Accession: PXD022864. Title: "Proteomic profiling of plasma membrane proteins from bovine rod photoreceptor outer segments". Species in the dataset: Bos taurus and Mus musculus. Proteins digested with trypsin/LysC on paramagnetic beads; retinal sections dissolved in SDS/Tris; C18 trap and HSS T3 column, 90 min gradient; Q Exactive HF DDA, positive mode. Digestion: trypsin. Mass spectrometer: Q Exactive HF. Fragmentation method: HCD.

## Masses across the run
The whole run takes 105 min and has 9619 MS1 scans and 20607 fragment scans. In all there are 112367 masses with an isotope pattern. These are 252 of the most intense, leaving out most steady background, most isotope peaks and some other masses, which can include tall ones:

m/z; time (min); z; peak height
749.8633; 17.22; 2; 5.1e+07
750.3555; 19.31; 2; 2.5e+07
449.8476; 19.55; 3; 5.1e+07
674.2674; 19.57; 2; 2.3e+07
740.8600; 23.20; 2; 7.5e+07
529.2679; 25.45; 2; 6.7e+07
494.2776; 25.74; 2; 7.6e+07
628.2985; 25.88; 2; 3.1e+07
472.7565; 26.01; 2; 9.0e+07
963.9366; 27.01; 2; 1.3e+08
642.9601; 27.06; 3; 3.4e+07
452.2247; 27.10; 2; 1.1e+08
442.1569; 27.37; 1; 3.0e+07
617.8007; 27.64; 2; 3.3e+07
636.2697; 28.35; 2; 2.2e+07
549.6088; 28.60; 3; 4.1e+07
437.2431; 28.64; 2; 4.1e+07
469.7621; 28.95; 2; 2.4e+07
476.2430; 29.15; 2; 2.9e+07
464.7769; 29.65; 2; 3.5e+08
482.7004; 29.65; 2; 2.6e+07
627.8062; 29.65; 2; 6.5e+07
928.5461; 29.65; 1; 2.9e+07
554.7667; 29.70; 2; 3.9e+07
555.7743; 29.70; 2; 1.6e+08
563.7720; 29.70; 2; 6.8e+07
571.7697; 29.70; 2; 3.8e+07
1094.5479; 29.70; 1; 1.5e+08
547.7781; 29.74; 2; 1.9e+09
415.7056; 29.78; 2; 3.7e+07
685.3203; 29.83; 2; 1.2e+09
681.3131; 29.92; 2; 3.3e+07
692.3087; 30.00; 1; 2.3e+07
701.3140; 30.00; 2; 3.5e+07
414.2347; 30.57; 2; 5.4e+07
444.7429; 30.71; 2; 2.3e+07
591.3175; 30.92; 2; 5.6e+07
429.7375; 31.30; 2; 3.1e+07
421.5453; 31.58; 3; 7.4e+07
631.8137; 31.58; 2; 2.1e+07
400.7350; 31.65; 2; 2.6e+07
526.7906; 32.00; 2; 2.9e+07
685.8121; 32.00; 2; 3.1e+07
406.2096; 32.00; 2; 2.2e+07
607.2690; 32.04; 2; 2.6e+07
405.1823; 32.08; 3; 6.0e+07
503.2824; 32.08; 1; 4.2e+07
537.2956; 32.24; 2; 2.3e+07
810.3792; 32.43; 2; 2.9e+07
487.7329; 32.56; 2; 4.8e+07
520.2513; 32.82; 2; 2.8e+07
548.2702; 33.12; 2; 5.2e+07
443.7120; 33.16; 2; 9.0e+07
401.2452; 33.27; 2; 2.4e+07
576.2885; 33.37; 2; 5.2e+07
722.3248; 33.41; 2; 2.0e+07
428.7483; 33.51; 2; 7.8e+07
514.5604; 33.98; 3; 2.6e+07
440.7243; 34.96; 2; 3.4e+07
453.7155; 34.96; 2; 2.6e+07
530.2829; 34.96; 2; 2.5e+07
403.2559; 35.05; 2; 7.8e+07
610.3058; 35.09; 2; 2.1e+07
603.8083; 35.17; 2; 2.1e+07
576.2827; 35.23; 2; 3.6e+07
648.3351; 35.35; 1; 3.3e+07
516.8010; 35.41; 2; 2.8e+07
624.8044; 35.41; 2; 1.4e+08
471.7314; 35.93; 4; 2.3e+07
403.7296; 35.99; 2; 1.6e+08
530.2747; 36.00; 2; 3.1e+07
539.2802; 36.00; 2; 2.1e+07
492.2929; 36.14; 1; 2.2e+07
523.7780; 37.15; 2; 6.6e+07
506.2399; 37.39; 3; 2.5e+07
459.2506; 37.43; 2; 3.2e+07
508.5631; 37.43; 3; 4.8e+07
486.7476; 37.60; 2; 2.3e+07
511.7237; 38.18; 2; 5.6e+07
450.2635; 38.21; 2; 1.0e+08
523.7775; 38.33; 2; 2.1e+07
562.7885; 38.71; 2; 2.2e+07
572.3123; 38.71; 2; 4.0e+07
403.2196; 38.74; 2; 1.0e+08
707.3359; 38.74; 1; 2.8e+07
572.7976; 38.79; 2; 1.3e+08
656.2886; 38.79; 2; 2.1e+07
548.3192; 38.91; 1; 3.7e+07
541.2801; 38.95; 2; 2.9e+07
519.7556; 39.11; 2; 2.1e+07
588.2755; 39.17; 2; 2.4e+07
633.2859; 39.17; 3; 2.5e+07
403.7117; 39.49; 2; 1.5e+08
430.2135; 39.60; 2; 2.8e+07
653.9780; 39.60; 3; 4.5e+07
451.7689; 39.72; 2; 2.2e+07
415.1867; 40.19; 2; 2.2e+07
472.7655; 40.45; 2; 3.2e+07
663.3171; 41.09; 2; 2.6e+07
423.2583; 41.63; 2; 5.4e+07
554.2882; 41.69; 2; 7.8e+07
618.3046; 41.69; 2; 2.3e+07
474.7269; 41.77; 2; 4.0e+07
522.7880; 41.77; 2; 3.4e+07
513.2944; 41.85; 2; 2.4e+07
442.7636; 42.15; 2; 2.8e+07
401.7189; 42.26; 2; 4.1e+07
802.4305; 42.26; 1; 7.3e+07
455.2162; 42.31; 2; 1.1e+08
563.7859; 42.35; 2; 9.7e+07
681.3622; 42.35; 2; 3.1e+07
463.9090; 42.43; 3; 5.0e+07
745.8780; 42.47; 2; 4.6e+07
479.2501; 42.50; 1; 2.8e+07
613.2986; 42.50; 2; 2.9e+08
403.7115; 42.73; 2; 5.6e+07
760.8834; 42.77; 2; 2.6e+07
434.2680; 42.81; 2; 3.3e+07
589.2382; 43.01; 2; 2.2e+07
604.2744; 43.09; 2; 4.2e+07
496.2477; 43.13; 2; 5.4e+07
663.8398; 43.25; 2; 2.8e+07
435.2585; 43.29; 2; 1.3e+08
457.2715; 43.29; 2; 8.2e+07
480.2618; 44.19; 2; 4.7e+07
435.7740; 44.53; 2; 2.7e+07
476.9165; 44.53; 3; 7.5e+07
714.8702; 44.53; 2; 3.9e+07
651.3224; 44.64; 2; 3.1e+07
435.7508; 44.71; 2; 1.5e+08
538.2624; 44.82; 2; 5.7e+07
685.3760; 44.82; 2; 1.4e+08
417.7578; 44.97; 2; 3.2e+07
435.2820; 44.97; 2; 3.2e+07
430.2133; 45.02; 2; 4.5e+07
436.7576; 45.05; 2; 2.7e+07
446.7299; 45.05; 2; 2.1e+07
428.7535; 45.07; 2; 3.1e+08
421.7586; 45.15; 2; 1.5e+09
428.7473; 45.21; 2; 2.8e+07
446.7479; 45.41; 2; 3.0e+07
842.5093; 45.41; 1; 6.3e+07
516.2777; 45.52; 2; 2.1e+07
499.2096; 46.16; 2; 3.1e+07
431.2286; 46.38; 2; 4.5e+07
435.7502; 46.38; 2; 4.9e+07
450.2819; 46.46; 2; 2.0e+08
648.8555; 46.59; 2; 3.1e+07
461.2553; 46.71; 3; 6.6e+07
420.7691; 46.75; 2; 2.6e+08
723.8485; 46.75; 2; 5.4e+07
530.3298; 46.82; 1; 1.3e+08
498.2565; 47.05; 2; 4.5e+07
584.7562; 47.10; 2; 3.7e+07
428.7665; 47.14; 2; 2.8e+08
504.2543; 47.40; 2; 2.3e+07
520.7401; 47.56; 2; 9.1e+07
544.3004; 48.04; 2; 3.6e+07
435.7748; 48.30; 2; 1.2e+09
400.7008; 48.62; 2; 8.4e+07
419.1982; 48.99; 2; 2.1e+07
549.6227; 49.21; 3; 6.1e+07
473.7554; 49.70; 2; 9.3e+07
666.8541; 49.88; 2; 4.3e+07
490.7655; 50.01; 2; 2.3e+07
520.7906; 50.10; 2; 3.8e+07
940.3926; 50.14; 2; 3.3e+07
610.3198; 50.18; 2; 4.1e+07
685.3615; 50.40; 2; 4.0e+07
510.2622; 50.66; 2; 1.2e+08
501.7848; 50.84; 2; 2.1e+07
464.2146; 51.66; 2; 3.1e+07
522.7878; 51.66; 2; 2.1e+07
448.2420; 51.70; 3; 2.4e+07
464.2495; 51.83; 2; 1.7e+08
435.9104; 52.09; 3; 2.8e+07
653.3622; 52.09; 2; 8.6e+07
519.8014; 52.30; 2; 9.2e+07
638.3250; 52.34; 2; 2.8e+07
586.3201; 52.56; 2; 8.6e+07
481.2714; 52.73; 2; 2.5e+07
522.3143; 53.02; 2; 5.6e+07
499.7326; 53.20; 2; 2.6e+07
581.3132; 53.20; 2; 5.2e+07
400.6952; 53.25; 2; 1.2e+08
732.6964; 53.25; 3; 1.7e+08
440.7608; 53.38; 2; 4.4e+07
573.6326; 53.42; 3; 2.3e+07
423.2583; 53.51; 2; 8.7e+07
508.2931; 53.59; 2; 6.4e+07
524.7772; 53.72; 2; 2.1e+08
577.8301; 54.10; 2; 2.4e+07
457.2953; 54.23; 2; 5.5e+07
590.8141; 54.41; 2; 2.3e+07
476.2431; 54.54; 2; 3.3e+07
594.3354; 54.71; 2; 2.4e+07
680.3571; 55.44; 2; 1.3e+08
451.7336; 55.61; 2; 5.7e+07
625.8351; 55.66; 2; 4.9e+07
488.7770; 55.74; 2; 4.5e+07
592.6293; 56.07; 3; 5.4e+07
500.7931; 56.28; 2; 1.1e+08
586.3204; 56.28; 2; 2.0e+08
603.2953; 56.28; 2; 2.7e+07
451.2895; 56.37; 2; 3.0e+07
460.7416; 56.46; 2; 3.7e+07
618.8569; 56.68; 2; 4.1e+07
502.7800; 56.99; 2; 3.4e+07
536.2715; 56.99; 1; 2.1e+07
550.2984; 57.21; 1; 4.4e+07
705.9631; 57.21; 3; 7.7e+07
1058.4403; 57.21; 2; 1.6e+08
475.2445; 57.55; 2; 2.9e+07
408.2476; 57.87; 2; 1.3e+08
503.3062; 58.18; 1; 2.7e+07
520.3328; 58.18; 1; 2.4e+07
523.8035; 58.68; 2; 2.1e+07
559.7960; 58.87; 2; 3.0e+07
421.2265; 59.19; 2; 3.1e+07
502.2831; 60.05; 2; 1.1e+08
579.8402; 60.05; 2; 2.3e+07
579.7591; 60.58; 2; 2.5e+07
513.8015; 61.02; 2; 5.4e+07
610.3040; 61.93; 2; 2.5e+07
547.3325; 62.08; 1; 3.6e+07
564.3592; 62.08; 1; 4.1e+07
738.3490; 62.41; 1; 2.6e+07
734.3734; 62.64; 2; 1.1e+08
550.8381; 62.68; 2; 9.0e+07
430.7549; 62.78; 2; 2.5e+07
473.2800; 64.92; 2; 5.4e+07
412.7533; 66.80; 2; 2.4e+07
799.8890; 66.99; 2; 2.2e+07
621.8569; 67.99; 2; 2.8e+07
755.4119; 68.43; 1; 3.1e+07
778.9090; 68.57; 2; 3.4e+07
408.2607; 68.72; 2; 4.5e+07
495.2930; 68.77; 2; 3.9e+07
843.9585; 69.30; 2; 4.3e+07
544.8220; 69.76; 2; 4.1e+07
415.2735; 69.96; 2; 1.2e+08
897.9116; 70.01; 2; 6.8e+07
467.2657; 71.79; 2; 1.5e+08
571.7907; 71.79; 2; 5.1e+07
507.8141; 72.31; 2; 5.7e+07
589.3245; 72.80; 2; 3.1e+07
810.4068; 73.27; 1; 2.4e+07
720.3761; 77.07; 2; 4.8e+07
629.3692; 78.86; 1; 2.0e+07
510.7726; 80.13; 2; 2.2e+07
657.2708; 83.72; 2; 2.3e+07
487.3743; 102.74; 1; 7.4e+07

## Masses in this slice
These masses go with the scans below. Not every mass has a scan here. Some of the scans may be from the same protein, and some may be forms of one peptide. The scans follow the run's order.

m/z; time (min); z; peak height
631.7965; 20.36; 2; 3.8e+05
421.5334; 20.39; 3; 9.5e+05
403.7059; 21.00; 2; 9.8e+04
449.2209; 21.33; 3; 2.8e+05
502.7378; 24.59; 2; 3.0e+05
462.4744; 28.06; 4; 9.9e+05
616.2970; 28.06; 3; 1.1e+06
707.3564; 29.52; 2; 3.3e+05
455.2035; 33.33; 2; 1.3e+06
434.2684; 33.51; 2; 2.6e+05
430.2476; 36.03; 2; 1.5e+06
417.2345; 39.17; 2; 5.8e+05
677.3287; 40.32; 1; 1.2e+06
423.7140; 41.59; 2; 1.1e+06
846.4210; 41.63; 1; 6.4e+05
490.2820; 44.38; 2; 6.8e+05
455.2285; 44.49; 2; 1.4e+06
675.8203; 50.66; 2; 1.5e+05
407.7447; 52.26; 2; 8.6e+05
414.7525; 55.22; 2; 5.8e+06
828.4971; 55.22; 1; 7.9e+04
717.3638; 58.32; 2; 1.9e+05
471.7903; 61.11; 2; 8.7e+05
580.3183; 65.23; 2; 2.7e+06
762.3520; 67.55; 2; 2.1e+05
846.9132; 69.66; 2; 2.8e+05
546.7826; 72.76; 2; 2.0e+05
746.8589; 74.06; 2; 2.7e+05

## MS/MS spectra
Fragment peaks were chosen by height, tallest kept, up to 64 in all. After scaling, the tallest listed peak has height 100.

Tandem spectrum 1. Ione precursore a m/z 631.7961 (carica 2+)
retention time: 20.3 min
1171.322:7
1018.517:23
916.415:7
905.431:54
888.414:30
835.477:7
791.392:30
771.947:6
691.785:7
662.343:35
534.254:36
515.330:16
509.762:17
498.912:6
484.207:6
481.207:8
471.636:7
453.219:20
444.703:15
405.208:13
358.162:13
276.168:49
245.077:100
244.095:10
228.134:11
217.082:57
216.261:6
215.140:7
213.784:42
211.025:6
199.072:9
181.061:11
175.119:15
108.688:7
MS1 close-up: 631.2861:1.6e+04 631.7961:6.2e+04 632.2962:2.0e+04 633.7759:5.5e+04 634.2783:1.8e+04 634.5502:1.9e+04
Assigned peaks:
175.119 → y1
217.082 → a2
228.134 → internal LN
244.095 → internal NE
245.077 → b2
276.168 → y2
358.162 → b3
405.208 → y3
444.703 → y7-NH3^2
453.219 → y7^2
509.762 → y8^2
534.254 → y4
662.343 → y5
791.392 → y6
888.414 → y7-NH3
905.431 → y7
1018.517 → y8
Sequences that fit:
1. DELNEKEETR [0.99]
From: Retinaldehyde-binding protein 1 (Rlbp1, Q9Z275)

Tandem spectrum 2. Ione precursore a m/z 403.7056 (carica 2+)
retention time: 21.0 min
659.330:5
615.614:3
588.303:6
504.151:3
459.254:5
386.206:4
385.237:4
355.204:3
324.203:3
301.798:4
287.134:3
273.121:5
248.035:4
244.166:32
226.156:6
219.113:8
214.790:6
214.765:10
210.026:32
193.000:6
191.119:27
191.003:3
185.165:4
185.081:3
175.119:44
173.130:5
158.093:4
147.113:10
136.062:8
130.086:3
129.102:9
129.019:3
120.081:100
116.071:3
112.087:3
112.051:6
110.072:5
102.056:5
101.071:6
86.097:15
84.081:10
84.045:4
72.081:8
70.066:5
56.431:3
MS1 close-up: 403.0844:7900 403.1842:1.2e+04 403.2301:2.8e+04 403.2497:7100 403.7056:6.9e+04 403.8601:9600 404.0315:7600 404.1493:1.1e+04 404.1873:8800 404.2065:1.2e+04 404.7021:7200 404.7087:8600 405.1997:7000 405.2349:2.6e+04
Assigned peaks:
70.066 → imm. P
84.045 → imm. E-H2O
84.081 → imm. K-NH3
101.071 → imm. Q
102.056 → imm. E
120.081 → imm. F
129.102 → y1-H2O
130.086 → y1-NH3
147.113 → y1
191.119 → a2
219.113 → b2
226.156 → y2-H2O
244.166 → y2
355.204 → y3-NH3
459.254 → y4
588.303 → y5
659.330 → y6
Sequences that fit:
1. FAESQPK [0.99]
From: Elongation factor 1-gamma (Eef1g, Q9D8N0)

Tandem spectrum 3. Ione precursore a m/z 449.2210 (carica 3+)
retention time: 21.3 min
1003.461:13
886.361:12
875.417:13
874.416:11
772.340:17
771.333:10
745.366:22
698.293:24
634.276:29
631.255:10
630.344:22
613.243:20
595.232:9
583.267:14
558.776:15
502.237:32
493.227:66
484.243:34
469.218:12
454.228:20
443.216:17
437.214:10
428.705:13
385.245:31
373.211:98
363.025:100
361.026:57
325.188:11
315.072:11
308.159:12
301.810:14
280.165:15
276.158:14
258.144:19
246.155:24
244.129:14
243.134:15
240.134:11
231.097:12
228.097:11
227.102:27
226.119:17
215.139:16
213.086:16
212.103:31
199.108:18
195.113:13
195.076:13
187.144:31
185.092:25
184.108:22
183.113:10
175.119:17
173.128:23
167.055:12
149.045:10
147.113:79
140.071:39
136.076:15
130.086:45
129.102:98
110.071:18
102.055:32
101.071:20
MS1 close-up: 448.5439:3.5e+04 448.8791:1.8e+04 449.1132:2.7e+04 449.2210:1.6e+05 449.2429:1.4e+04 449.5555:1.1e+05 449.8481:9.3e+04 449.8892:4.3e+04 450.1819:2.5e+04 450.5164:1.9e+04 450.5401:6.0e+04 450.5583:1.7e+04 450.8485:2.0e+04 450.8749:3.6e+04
Assigned peaks:
101.071 → a1
102.055 → imm. E
129.102 → y1-H2O
130.086 → y1-NH3
147.113 → y1
187.144 → internal TI-CO
199.108 → internal EP-CO
212.103 → b2-H2O
213.086 → b2-NH3
215.139 → internal TI
227.102 → internal EP
243.134 → internal IE
244.129 → internal DK
258.144 → y2-H2O
276.158 → y2
325.188 → b3-H2O
373.211 → y3
428.705 → y7-H2O^2
443.216 → precursor-H2O^3
454.228 → b4-H2O
484.243 → y4-H2O
493.227 → y8-H2O^2
502.237 → y8^2
558.776 → y9^2
583.267 → b5-H2O
630.344 → y5
698.293 → b6-H2O
745.366 → y6
874.416 → y7
1003.461 → y8
Sequences that fit:
1. QTIEEDKEPEK [0.99]
From: Protein PALS1 (Pals1, Q9JLB2)

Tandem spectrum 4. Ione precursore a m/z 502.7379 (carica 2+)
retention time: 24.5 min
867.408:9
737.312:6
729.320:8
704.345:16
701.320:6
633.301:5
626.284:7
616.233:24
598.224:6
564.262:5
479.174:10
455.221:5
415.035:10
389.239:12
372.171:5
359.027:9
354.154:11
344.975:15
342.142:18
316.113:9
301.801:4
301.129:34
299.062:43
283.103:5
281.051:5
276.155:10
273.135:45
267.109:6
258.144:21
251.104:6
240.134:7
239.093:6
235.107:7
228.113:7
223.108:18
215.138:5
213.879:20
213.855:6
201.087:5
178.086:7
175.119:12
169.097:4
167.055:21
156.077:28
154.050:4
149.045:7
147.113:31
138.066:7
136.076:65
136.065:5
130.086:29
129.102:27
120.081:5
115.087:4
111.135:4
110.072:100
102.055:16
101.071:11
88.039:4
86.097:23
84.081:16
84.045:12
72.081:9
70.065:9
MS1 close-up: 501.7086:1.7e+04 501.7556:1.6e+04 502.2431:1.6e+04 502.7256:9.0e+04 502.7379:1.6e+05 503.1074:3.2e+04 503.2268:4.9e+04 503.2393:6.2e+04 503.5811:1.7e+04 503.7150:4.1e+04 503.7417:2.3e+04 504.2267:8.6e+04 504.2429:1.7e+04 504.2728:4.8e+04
Assigned peaks:
84.045 → imm. E-H2O
84.081 → imm. K-NH3
86.097 → imm. L/I
88.039 → imm. D
102.055 → imm. E
110.072 → imm. H
129.102 → y1-H2O
130.086 → y1-NH3
136.076 → imm. Y
147.113 → y1
201.087 → internal AE
235.107 → internal YA
258.144 → y2-H2O
273.135 → a2
276.155 → y2
301.129 → b2
316.113 → internal AED
354.154 → b3-H2O
372.171 → b3
389.239 → y3
479.174 → internal YAED
598.224 → b5-H2O
616.233 → b5
633.301 → y5
701.320 → a6
704.345 → y6
729.320 → b6
867.408 → y7
Sequences that fit:
1. HYAEDLEK [0.99]
From: Hypoxanthine-guanine phosphoribosyltransferase (Hprt1, P00493)

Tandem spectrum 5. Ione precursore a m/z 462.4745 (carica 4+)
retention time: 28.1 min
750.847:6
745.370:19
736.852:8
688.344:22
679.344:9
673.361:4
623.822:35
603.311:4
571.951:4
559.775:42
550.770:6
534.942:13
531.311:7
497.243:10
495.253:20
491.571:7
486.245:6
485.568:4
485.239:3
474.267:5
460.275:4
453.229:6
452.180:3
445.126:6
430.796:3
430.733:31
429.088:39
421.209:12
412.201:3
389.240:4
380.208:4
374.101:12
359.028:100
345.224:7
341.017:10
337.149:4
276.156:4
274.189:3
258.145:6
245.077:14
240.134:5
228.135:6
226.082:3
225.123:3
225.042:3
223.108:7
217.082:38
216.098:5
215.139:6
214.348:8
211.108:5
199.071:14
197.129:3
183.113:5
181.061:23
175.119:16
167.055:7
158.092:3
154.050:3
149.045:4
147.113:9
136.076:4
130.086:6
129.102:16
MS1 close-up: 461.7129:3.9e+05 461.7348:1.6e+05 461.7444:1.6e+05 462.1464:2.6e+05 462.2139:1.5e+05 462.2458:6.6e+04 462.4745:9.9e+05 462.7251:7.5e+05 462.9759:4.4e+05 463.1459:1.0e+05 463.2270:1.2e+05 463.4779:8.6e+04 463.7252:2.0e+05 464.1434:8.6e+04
Against scan 1, the neutral mass is about 584.29 Da heavier. Recurring here: scan 1's b2 and y1. Moved by the same mass, divided by the ion's charge: that scan's y7^2 to 745.370 (y12^2 here).
Assigned peaks:
158.092 → y1-NH3
175.119 → y1
217.082 → a2
228.135 → internal LN
240.134 → internal EK-H2O
245.077 → b2
258.145 → internal EK
274.189 → y2
345.224 → y3
380.208 → y6^2
430.733 → y7^2
474.267 → y4
486.245 → y8-H2O^2
495.253 → y8^2
497.243 → y12^3
534.942 → y13^3
550.770 → y9-H2O^2
559.775 → y9^2
603.311 → y5
623.822 → y10^2
679.344 → y11-H2O^2
688.344 → y11^2
736.852 → y12-NH3^2
745.370 → y12^2
Sequences that fit:
1. DELNEKEETREEAVR [0.99]
From: Retinaldehyde-binding protein 1 (Rlbp1, Q9Z275)

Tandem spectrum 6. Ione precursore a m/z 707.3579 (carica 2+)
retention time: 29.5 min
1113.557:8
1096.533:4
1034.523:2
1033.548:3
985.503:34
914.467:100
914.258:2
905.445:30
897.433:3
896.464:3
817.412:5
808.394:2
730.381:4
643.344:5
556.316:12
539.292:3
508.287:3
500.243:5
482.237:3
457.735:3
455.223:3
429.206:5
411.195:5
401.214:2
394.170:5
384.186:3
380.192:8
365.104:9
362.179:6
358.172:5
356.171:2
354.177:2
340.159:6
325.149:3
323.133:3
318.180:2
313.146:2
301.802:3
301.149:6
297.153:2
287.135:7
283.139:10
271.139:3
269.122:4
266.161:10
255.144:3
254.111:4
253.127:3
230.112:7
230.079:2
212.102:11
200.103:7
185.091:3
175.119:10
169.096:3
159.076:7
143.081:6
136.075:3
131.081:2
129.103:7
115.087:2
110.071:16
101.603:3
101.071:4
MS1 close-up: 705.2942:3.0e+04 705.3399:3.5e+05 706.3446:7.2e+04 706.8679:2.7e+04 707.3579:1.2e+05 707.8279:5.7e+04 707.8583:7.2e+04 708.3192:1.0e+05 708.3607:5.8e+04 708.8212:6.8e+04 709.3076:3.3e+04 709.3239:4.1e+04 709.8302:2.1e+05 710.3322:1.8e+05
Assigned peaks:
101.071 → imm. Q
115.087 → a2
131.081 → internal AS-CO
143.081 → b2
159.076 → internal AS
169.096 → internal AP
175.119 → y1
185.091 → internal PS
200.103 → internal AQ
212.102 → b3-H2O
230.112 → b3
269.122 → internal PGN
271.139 → internal AQA
283.139 → b4-H2O
287.135 → internal SAQ
297.153 → internal QAP
301.149 → b4
358.172 → internal ASAQ
384.186 → internal QAPS
401.214 → a5
411.195 → b5-H2O
429.206 → b5
457.735 → y9^2
482.237 → b6-H2O
500.243 → b6
539.292 → y5-NH3
556.316 → y5
643.344 → y6
730.381 → y7
817.412 → y8
896.464 → y9-H2O
897.433 → y9-NH3
914.467 → y9
985.503 → y10
1096.533 → y11-NH3
1113.557 → y11
Sequences that fit:
1. AASAQAPSSSPGNIR [0.99]
From: Ensconsin (Map7, O88735)

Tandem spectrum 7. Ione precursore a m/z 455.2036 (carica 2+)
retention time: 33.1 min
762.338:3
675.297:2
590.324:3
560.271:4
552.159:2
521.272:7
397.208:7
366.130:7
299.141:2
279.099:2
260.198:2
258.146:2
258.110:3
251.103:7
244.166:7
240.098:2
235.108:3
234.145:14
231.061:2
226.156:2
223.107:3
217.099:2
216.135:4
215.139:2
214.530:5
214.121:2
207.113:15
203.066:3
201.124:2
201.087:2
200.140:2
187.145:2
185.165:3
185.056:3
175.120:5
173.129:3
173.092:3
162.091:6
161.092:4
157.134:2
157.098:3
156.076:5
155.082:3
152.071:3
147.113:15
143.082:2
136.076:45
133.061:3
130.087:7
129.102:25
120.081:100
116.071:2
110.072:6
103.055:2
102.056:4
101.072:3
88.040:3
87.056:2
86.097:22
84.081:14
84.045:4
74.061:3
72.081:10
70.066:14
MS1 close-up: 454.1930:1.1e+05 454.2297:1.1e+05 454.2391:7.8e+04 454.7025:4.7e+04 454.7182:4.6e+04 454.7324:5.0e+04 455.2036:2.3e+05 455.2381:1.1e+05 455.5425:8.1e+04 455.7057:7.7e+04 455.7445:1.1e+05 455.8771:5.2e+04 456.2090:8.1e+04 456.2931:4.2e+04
Assigned peaks:
84.081 → imm. K-NH3
88.040 → imm. D
120.081 → imm. F
129.102 → y1-H2O
130.087 → y1-NH3
136.076 → imm. Y
147.113 → y1
185.056 → internal SD-H2O
203.066 → internal SD
207.113 → a2
216.135 → y2-H2O
217.099 → b2-H2O
223.107 → internal YS-CO
234.145 → y2
235.108 → b2
251.103 → internal YS
279.099 → internal DY
366.130 → internal SDY
397.208 → y3
560.271 → y4
675.297 → y5
762.338 → y6
Sequences that fit:
1. FSDYYSK [0.99]
From: Potassium voltage-gated channel subfamily V member 2 (Kcnv2, Q8CFS6)

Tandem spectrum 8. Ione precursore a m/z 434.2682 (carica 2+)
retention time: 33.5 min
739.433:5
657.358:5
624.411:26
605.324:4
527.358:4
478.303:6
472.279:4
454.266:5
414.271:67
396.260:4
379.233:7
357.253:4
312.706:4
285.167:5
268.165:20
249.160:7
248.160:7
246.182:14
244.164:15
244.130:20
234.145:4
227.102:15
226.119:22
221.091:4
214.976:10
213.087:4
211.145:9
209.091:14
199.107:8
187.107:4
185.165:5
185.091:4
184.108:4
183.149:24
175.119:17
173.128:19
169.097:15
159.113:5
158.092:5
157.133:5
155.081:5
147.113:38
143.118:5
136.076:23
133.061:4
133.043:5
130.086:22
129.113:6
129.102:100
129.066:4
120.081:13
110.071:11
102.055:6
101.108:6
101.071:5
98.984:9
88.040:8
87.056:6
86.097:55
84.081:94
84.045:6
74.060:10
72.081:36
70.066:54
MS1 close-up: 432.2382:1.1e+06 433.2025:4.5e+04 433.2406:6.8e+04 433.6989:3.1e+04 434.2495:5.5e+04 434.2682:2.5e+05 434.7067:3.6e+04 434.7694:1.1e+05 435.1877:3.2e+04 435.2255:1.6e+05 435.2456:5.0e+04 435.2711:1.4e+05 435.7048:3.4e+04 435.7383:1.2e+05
Assigned peaks:
70.066 → imm. P
72.081 → imm. V
84.081 → imm. K-NH3
86.097 → imm. L/I
88.040 → imm. D
101.108 → a1
129.102 → y1-H2O
130.086 → y1-NH3
147.113 → y1
169.097 → internal PA
183.149 → internal PL-CO
185.091 → internal DP-CO
211.145 → internal PL
213.087 → internal DP
226.119 → b2-H2O
227.102 → b2-NH3
244.130 → b2
246.182 → y2
268.165 → internal PAV
312.706 → y6^2
379.233 → internal PLPA
396.260 → y4-H2O
414.271 → y4
454.266 → b4
478.303 → internal PLPAV
527.358 → y5
605.324 → b6-NH3
624.411 → y6
739.433 → y7
Sequences that fit:
1. KDPLPAVK [0.99]
From: Ensconsin (Map7, O88735)

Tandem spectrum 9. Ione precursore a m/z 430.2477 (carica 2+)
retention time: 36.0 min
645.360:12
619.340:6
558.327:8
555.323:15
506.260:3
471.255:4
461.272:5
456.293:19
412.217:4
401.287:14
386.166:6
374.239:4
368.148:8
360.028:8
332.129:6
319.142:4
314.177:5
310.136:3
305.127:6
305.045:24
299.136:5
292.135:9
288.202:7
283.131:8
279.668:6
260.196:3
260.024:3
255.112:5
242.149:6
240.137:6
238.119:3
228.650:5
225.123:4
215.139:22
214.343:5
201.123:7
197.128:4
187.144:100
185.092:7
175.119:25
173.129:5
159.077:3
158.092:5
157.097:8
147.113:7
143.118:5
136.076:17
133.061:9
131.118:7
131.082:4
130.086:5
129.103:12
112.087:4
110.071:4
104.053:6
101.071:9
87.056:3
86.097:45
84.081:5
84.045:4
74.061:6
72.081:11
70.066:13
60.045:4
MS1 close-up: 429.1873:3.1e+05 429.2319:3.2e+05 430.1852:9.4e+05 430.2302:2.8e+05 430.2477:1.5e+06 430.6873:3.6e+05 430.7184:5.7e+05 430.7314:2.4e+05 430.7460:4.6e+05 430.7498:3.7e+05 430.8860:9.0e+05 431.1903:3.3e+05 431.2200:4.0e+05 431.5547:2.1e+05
Assigned peaks:
60.045 → imm. S
70.066 → imm. P
74.061 → a1
84.081 → imm. K-NH3
86.097 → imm. L/I
87.056 → imm. N
129.103 → y1-H2O
130.086 → y1-NH3
147.113 → y1
157.097 → internal SP-CO
173.129 → internal LS-CO
185.092 → internal SP
187.144 → a2
197.128 → b2-H2O
201.123 → internal LS
215.139 → b2
260.196 → y2
279.668 → y5^2
299.136 → internal PSN
314.177 → y6-H2O^2
374.239 → y3
386.166 → internal SPSN
412.217 → internal PSNL
461.272 → y4
558.327 → y5
645.360 → y6
Sequences that fit:
1. TLSPSNLK [0.99]
From: Ensconsin (Map7, O88735)

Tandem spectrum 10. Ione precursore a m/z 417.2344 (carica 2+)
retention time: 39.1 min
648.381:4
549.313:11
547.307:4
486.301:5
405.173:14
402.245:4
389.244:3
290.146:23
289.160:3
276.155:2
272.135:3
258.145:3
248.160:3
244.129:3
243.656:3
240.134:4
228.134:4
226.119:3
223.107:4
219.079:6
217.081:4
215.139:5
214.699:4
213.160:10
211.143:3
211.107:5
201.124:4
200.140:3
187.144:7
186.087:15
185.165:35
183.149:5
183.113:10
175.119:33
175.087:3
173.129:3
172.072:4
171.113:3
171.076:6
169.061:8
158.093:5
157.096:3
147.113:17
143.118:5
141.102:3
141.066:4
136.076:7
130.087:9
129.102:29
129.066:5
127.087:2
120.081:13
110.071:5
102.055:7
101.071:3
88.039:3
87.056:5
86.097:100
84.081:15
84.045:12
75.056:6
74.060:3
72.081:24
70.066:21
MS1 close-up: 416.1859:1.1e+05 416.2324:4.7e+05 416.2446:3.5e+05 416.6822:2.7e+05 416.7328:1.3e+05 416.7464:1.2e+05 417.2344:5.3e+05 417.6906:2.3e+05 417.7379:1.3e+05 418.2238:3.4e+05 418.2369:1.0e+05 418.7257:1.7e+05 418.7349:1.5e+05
Assigned peaks:
72.081 → imm. V
84.045 → imm. Q-NH3
86.097 → imm. L/I
87.056 → imm. N
101.071 → imm. Q
120.081 → imm. F
158.093 → a2
169.061 → b2-NH3
175.119 → y1
186.087 → b2
272.135 → y2-NH3
289.160 → y2
402.245 → y3
549.313 → y4
648.381 → y5
Sequences that fit:
1. GQVFLNR [0.98]
From: Beta-galactosidase-1-like protein 2 (Glb1l2, Q3UPY5)

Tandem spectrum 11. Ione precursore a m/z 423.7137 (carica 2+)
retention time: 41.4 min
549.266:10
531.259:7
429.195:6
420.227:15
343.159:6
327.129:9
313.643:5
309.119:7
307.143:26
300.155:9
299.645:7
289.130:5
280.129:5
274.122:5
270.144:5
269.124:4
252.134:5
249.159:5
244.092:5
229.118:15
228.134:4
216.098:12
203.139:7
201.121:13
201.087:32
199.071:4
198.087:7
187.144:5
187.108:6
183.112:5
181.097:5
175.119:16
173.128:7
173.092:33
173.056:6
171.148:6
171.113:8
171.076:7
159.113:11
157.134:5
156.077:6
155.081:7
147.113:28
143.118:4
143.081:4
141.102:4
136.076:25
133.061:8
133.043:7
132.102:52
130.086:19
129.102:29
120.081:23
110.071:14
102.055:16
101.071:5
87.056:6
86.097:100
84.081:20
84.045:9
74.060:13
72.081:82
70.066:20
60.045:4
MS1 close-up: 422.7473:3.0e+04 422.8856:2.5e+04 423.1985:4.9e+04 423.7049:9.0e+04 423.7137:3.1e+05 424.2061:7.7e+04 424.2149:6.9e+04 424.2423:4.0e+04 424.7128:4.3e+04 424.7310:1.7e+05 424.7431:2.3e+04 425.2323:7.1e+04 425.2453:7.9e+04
Assigned peaks:
72.081 → imm. V
74.060 → imm. T
84.045 → imm. E-H2O
86.097 → imm. L/I
87.056 → imm. N
102.055 → imm. E
132.102 → y1
173.092 → a2
201.087 → b2
203.139 → y2
300.155 → b3
343.159 → internal VEN
429.195 → b4
Sequences that fit:
1. AEVENTAL [0.95]
From: Retinaldehyde-binding protein 1 (Rlbp1, Q9Z275)

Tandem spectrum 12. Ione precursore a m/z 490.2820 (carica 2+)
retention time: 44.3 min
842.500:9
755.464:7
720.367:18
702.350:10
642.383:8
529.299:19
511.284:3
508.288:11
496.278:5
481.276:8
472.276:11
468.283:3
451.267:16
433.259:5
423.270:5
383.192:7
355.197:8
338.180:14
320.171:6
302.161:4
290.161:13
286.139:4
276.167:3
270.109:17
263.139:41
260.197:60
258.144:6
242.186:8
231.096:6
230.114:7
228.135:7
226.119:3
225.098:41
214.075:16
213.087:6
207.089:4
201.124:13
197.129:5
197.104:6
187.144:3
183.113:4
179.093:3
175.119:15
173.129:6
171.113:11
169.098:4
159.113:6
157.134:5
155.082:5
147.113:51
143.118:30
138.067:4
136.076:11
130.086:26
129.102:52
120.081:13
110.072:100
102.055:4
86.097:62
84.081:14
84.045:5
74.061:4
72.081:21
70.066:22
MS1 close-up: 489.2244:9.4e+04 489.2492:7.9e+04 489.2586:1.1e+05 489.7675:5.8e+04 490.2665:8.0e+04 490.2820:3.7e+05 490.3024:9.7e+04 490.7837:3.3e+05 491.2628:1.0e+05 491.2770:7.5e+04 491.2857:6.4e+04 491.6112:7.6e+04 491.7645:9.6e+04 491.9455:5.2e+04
Assigned peaks:
70.066 → imm. P
84.081 → imm. K-NH3
86.097 → imm. L/I
110.072 → imm. H
129.102 → y1-H2O
130.086 → y1-NH3
143.118 → internal IG-CO
147.113 → y1
155.082 → internal GP
171.113 → internal IG
173.129 → internal SL-CO
183.113 → internal SL-H2O
197.104 → a2
201.124 → internal SL
207.089 → b2-H2O
213.087 → internal PD
225.098 → b2
242.186 → y2-H2O
260.197 → y2
270.109 → internal GPD
320.171 → b3-H2O
338.180 → b3
383.192 → internal IGPD
423.270 → a4
433.259 → b4-H2O
451.267 → b4
472.276 → y4
481.276 → precursor-H2O^2
508.288 → b5
511.284 → y5-H2O
529.299 → y5
642.383 → y6
702.350 → b7-H2O
720.367 → b7
755.464 → y7
842.500 → y8
Sequences that fit:
1. HSLIGPDIK [0.99]
From: Multiple PDZ domain protein (Mpdz, Q8VBX6)

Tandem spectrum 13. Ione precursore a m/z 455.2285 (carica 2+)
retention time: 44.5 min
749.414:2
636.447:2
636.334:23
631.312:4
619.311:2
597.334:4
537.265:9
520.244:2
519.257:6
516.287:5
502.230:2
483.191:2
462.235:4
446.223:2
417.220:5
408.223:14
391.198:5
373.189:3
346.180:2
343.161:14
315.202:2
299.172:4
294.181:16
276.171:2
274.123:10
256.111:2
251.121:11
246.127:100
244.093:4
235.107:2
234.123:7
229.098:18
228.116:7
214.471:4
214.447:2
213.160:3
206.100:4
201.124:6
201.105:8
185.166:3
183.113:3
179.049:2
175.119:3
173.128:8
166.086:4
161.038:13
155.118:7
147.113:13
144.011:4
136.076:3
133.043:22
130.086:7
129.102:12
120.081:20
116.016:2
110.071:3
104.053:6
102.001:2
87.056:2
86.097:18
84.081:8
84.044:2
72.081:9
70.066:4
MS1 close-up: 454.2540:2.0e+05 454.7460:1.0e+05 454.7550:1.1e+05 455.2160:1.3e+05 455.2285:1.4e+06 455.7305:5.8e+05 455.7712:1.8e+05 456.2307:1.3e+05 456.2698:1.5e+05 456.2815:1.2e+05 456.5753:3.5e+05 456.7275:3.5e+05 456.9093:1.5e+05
Assigned peaks:
72.081 → imm. V
84.044 → imm. E-H2O
84.081 → imm. K-NH3
86.097 → imm. L/I
87.056 → imm. N
120.081 → imm. F
129.102 → y1-H2O
130.086 → y1-NH3
133.043 → a1
147.113 → y1
185.166 → internal IV-CO
213.160 → internal IV
244.093 → internal EN
246.127 → a2
256.111 → b2-H2O
274.123 → b2
276.171 → y2-H2O
294.181 → y2
343.161 → internal VEN
373.189 → b3
391.198 → y3-NH3
408.223 → y3
446.223 → precursor-H2O^2
502.230 → b4
519.257 → y4-H2O
520.244 → y4-NH3
537.265 → y4
619.311 → y5-NH3
636.334 → y5
749.414 → y6
Sequences that fit:
1. C[Carbamidomethyl]IVENFK [0.99]
From: Retinaldehyde-binding protein 1 (Rlbp1, Q9Z275)

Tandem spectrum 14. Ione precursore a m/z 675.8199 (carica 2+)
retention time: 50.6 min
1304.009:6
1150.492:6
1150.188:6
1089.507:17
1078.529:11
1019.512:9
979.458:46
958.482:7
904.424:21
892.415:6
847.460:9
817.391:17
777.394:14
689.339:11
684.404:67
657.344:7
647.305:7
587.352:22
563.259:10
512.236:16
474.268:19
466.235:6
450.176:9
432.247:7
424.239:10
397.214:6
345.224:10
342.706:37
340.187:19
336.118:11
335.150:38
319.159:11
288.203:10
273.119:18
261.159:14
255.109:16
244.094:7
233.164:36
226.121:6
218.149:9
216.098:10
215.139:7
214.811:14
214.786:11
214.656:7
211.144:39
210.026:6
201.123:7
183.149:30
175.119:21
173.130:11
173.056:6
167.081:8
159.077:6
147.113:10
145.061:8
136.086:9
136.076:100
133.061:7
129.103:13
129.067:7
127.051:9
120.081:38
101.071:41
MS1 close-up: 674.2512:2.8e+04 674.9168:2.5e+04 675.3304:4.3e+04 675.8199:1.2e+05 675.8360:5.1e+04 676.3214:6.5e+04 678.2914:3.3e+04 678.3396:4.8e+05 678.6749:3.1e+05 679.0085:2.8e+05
Assigned peaks:
101.071 → imm. Q
127.051 → b2-H2O
145.061 → b2
175.119 → y1
255.109 → b3-H2O
273.119 → b3
335.150 → y2
450.176 → y3
563.259 → y4
647.305 → y11^2
777.394 → y6
892.415 → y7
979.458 → y8
1078.529 → y9
Sequences that fit:
1. GSQVSDTLLDC[Carbamidomethyl]R [0.99]
From: Dynactin subunit 1 (Dctn1, O08788)

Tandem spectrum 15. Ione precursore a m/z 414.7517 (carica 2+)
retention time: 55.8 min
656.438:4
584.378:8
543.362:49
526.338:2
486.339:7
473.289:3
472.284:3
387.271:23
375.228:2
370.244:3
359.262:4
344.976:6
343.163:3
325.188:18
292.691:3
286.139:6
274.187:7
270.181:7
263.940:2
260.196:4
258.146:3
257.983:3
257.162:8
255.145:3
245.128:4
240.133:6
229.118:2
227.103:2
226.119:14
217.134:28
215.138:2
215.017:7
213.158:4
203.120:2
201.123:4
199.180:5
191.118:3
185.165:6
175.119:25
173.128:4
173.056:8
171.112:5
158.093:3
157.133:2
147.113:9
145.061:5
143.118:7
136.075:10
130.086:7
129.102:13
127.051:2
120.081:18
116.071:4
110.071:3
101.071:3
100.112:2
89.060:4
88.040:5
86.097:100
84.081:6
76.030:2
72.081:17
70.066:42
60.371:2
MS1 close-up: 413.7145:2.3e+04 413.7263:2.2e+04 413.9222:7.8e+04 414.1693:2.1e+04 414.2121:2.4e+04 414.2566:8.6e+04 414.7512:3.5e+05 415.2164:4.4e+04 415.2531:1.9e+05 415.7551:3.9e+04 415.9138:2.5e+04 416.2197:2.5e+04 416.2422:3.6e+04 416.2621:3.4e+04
Assigned peaks:
72.081 → imm. V
86.097 → imm. L/I
88.040 → a1
143.118 → internal GL-CO
145.061 → a2
158.093 → y1-NH3
171.112 → internal GL
173.056 → b2
175.119 → y1
185.165 → internal VI-CO
213.158 → internal VI
257.162 → y2-NH3
258.146 → a3
270.181 → internal LGV
274.187 → y2
286.139 → b3
343.163 → b4
370.244 → y3-NH3
387.271 → y3
486.339 → y4
526.338 → y5-NH3
543.362 → y5
656.438 → y6
Sequences that fit:
1. DGLGVIVR [0.99]
From: Multiple PDZ domain protein (Mpdz, Q8VBX6)

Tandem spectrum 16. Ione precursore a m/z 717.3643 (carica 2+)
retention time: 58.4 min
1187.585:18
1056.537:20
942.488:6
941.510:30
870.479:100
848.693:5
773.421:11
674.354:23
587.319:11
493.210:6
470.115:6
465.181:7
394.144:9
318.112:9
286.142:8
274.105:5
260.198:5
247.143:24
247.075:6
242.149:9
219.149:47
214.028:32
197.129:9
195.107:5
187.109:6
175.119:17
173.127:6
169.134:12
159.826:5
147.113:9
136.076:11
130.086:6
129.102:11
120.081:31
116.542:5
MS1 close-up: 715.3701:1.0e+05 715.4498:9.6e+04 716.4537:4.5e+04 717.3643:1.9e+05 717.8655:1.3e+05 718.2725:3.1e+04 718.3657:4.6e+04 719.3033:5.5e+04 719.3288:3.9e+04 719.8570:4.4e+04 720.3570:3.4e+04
Assigned peaks:
120.081 → imm. F
169.134 → internal PV-CO
175.119 → y1
187.109 → internal VS
197.129 → internal PV
219.149 → a2
247.075 → internal MD
247.143 → b2
318.112 → internal MDA
394.144 → internal FMD
465.181 → internal FMDA
493.210 → b4
587.319 → y7
674.354 → y8
773.421 → y9
870.479 → y10
941.510 → y11
1056.537 → y12
1187.585 → y13
Sequences that fit:
1. VFMDAPVSGGVGAAR [0.99]
From: 3-hydroxyisobutyrate dehydrogenase, mitochondrial (Hibadh, Q99L13)

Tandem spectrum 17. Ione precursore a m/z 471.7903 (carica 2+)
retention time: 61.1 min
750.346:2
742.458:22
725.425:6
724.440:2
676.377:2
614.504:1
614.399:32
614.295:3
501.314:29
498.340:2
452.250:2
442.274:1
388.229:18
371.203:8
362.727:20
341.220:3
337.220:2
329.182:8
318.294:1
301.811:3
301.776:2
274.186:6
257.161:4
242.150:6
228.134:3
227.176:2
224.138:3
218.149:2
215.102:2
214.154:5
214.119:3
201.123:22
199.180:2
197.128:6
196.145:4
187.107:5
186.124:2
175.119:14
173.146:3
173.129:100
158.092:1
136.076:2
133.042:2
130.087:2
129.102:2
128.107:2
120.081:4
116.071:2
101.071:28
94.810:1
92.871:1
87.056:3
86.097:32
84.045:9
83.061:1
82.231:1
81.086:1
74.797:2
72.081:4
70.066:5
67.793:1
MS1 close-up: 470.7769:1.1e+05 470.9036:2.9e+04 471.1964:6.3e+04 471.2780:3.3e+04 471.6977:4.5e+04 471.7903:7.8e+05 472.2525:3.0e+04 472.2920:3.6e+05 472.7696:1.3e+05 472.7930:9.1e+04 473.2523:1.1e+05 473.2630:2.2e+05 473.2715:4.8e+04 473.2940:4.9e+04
Assigned peaks:
72.081 → imm. V
84.045 → imm. Q-NH3
86.097 → imm. L/I
87.056 → imm. N
101.071 → imm. Q
158.092 → y1-NH3
173.129 → a2
175.119 → y1
186.124 → internal NV-CO
199.180 → internal LI-CO
201.123 → b2
214.119 → internal NV
214.154 → internal LQ-CO
227.176 → internal LI
228.134 → internal IN
242.150 → internal LQ
257.161 → y2-NH3
274.186 → y2
329.182 → b3
341.220 → internal LIN
371.203 → y3-NH3
388.229 → y3
501.314 → y4
614.399 → y5
725.425 → y6-NH3
742.458 → y6
Sequences that fit:
1. SLQLINVR [0.99]
From: Interphotoreceptor matrix proteoglycan 2 (Impg2, Q80XH2)

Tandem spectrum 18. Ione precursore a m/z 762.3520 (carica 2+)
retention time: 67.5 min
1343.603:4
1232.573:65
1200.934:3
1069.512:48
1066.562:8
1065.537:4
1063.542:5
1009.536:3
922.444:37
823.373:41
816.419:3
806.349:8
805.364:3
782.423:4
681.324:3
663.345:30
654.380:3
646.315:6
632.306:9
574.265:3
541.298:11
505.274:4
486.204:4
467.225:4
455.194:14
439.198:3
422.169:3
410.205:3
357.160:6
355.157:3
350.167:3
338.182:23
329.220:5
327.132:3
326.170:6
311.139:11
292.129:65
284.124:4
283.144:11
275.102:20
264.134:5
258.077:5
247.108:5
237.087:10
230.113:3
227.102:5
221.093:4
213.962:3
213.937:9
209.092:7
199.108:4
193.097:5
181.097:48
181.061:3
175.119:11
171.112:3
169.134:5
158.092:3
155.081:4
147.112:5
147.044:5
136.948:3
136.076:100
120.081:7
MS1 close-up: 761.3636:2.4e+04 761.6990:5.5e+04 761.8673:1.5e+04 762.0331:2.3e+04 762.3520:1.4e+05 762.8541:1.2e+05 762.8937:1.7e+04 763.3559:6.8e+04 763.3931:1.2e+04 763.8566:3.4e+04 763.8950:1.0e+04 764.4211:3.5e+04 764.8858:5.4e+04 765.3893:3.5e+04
Assigned peaks:
120.081 → imm. F
136.076 → imm. Y
158.092 → y1-NH3
175.119 → y1
264.134 → a2
275.102 → b2-NH3
283.144 → internal YF-CO
292.129 → b2
311.139 → internal YF
326.170 → internal PVE
338.182 → y2
357.160 → internal VC[Carbamidomethyl]P
410.205 → internal YFV
439.198 → internal QYF
455.194 → b3
467.225 → y3
486.204 → internal C[Carbamidomethyl]PVE
646.315 → y5-NH3
663.345 → y5
805.364 → y6-H2O
806.349 → y6-NH3
823.373 → y6
922.444 → y7
1069.512 → y8
1232.573 → y9
1343.603 → y10-NH3
Sequences that fit:
1. YQYFVC[Carbamidomethyl]PVEYR [0.99]
From: Phosphatidate cytidylyltransferase 1 (Cds1, P98191)

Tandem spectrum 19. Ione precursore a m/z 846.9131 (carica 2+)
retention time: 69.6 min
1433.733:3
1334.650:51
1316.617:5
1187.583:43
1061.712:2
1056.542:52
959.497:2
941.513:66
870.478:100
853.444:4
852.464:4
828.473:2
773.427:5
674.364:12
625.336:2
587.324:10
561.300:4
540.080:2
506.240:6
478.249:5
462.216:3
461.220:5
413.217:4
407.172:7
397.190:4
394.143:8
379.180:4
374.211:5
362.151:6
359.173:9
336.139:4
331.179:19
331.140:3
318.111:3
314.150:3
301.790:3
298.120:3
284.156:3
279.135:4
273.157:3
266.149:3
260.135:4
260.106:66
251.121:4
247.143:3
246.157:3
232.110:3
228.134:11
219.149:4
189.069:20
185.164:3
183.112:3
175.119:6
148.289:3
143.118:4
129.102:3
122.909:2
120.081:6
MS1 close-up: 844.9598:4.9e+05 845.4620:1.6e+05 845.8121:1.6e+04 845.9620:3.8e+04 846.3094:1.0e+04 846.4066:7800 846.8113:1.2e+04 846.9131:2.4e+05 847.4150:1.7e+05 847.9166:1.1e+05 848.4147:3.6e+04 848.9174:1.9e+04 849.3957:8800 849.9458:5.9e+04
Relative to scan 16, the neutral mass is about 259.10 Da heavier. The peaks in common include that scan's y1, y7, y8, y9, y10, y11, y12 and y13. Shifted by that mass: scan 16's b2 to 506.240 (b5 here).
Assigned peaks:
120.081 → imm. F
175.119 → y1
189.069 → b2
219.149 → internal VF-CO
228.134 → internal GAV
232.110 → a3
246.157 → y2
247.143 → internal VF
260.106 → b3
318.111 → internal MDA
331.179 → a4
359.173 → b4
374.211 → y4
394.143 → internal FMD
478.249 → a5
506.240 → b5
587.324 → y7
674.364 → y8
773.427 → y9
852.464 → y10-H2O
853.444 → y10-NH3
870.478 → y10
941.513 → y11
1056.542 → y12
1187.583 → y13
1334.650 → y14
1433.733 → y15
Sequences that fit:
1. MGAVFMDAPVSGGVGAAR [0.99]
From: 3-hydroxyisobutyrate dehydrogenase, mitochondrial (Hibadh, Q99L13)

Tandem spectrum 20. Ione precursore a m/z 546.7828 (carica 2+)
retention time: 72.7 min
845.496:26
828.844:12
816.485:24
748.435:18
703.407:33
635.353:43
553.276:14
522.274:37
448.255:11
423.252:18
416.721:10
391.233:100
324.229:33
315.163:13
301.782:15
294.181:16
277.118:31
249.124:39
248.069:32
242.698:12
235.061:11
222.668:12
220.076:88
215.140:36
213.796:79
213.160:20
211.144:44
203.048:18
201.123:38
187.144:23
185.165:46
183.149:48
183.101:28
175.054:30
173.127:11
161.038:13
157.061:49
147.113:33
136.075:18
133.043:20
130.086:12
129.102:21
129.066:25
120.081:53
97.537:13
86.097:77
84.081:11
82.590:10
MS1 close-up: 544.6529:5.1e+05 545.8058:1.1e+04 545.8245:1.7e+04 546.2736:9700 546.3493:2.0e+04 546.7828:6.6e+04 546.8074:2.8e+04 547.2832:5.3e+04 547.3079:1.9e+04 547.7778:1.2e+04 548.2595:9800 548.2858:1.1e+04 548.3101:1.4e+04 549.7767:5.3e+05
Assigned peaks:
84.081 → imm. K-NH3
86.097 → imm. L/I
120.081 → imm. F
129.102 → y1-H2O
130.086 → y1-NH3
133.043 → a1
147.113 → y1
183.149 → internal PI-CO
211.144 → internal PI
220.076 → a2
248.069 → b2
294.181 → y2
324.229 → internal PII
391.233 → y3
423.252 → y7^2
522.274 → y4
553.276 → b5-H2O
635.353 → y5
748.435 → y6
845.496 → y7
Sequences that fit:
1. C[Carbamidomethyl]SPIIMPFK [0.99]
From: Ensconsin (Map7, O88735)

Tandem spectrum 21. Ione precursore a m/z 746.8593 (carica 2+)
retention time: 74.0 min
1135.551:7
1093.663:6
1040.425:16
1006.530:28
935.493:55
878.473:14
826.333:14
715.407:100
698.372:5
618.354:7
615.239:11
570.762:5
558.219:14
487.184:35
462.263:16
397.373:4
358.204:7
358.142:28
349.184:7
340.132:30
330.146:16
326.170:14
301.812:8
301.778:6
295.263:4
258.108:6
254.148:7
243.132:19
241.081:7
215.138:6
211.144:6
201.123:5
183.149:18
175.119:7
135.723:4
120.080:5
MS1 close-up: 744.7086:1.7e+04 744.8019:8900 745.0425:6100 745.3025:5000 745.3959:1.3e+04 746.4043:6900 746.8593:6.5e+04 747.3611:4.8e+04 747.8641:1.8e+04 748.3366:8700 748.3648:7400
Assigned peaks:
175.119 → y1
201.123 → internal LS
215.138 → internal TI
243.132 → internal IE
254.148 → internal PGV
258.108 → internal EAG
330.146 → a3
340.132 → b3-H2O
349.184 → y3
358.142 → b3
358.204 → y7^2
462.263 → y4
487.184 → b4
558.219 → b5
615.239 → b6
618.354 → y6
698.372 → y7-NH3
715.407 → y7
878.473 → y8
935.493 → y9
1006.530 → y10
Sequences that fit:
1. C[Pyro-carbamidomethyl]TIEAGYPGVLSSR [0.70]
From: Retinaldehyde-binding protein 1 (Rlbp1, Q9Z275), if the peptide is right

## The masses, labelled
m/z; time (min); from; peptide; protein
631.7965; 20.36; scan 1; DELNEKEETR; Rlbp1
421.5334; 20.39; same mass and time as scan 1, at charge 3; DELNEKEETR; Rlbp1
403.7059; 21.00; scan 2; FAESQPK; Eef1g
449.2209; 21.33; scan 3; QTIEEDKEPEK; Pals1
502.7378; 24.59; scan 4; HYAEDLEK; Hprt1
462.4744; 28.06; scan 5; DELNEKEETREEAVR; Rlbp1
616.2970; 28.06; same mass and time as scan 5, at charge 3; DELNEKEETREEAVR; Rlbp1
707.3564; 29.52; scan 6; AASAQAPSSSPGNIR; Map7
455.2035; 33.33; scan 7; FSDYYSK; Kcnv2
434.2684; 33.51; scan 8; KDPLPAVK; Map7
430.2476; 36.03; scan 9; TLSPSNLK; Map7
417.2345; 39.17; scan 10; GQVFLNR; Glb1l2
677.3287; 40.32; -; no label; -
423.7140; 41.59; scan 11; AEVENTAL; Rlbp1
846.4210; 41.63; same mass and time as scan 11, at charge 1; AEVENTAL; Rlbp1
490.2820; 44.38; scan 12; HSLIGPDIK; Mpdz
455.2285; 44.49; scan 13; C[Carbamidomethyl]IVENFK; Rlbp1
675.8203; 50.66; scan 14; GSQVSDTLLDC[Carbamidomethyl]R; Dctn1
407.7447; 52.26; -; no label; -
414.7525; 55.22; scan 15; DGLGVIVR; Mpdz
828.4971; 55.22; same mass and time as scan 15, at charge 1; DGLGVIVR; Mpdz
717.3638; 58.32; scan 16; VFMDAPVSGGVGAAR; Hibadh
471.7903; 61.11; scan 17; SLQLINVR; Impg2
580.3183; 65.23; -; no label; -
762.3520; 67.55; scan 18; YQYFVC[Carbamidomethyl]PVEYR; Cds1
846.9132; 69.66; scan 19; MGAVFMDAPVSGGVGAAR; Hibadh
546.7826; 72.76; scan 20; C[Carbamidomethyl]SPIIMPFK; Map7
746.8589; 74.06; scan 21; C[Pyro-carbamidomethyl]TIEAGYPGVLSSR (uncertain); Rlbp1, if the peptide is right

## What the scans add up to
- Scans 1, 5, 11 and 13: 4 peptides of Retinaldehyde-binding protein 1 (Rlbp1, Q9Z275). These scans cover residues 50-64, 199-205 and 310-317 of its 317 residues. Scan 21 may belong here too.
- Scans 6, 8, 9 and 20: 4 peptides of Ensconsin (Map7, O88735). These scans cover residues 253-261, 314-321, 357-371 and 384-391 of its 730 residues.
- Scans 12 and 15: 2 peptides of Multiple PDZ domain protein (Mpdz, Q8VBX6). These scans cover residues 1015-1022 and 1065-1073 of its 2055 residues.
- Scans 16 and 19: 2 peptides of 3-hydroxyisobutyrate dehydrogenase, mitochondrial (Hibadh, Q99L13). These scans cover residues 149-166 of its 335 residues.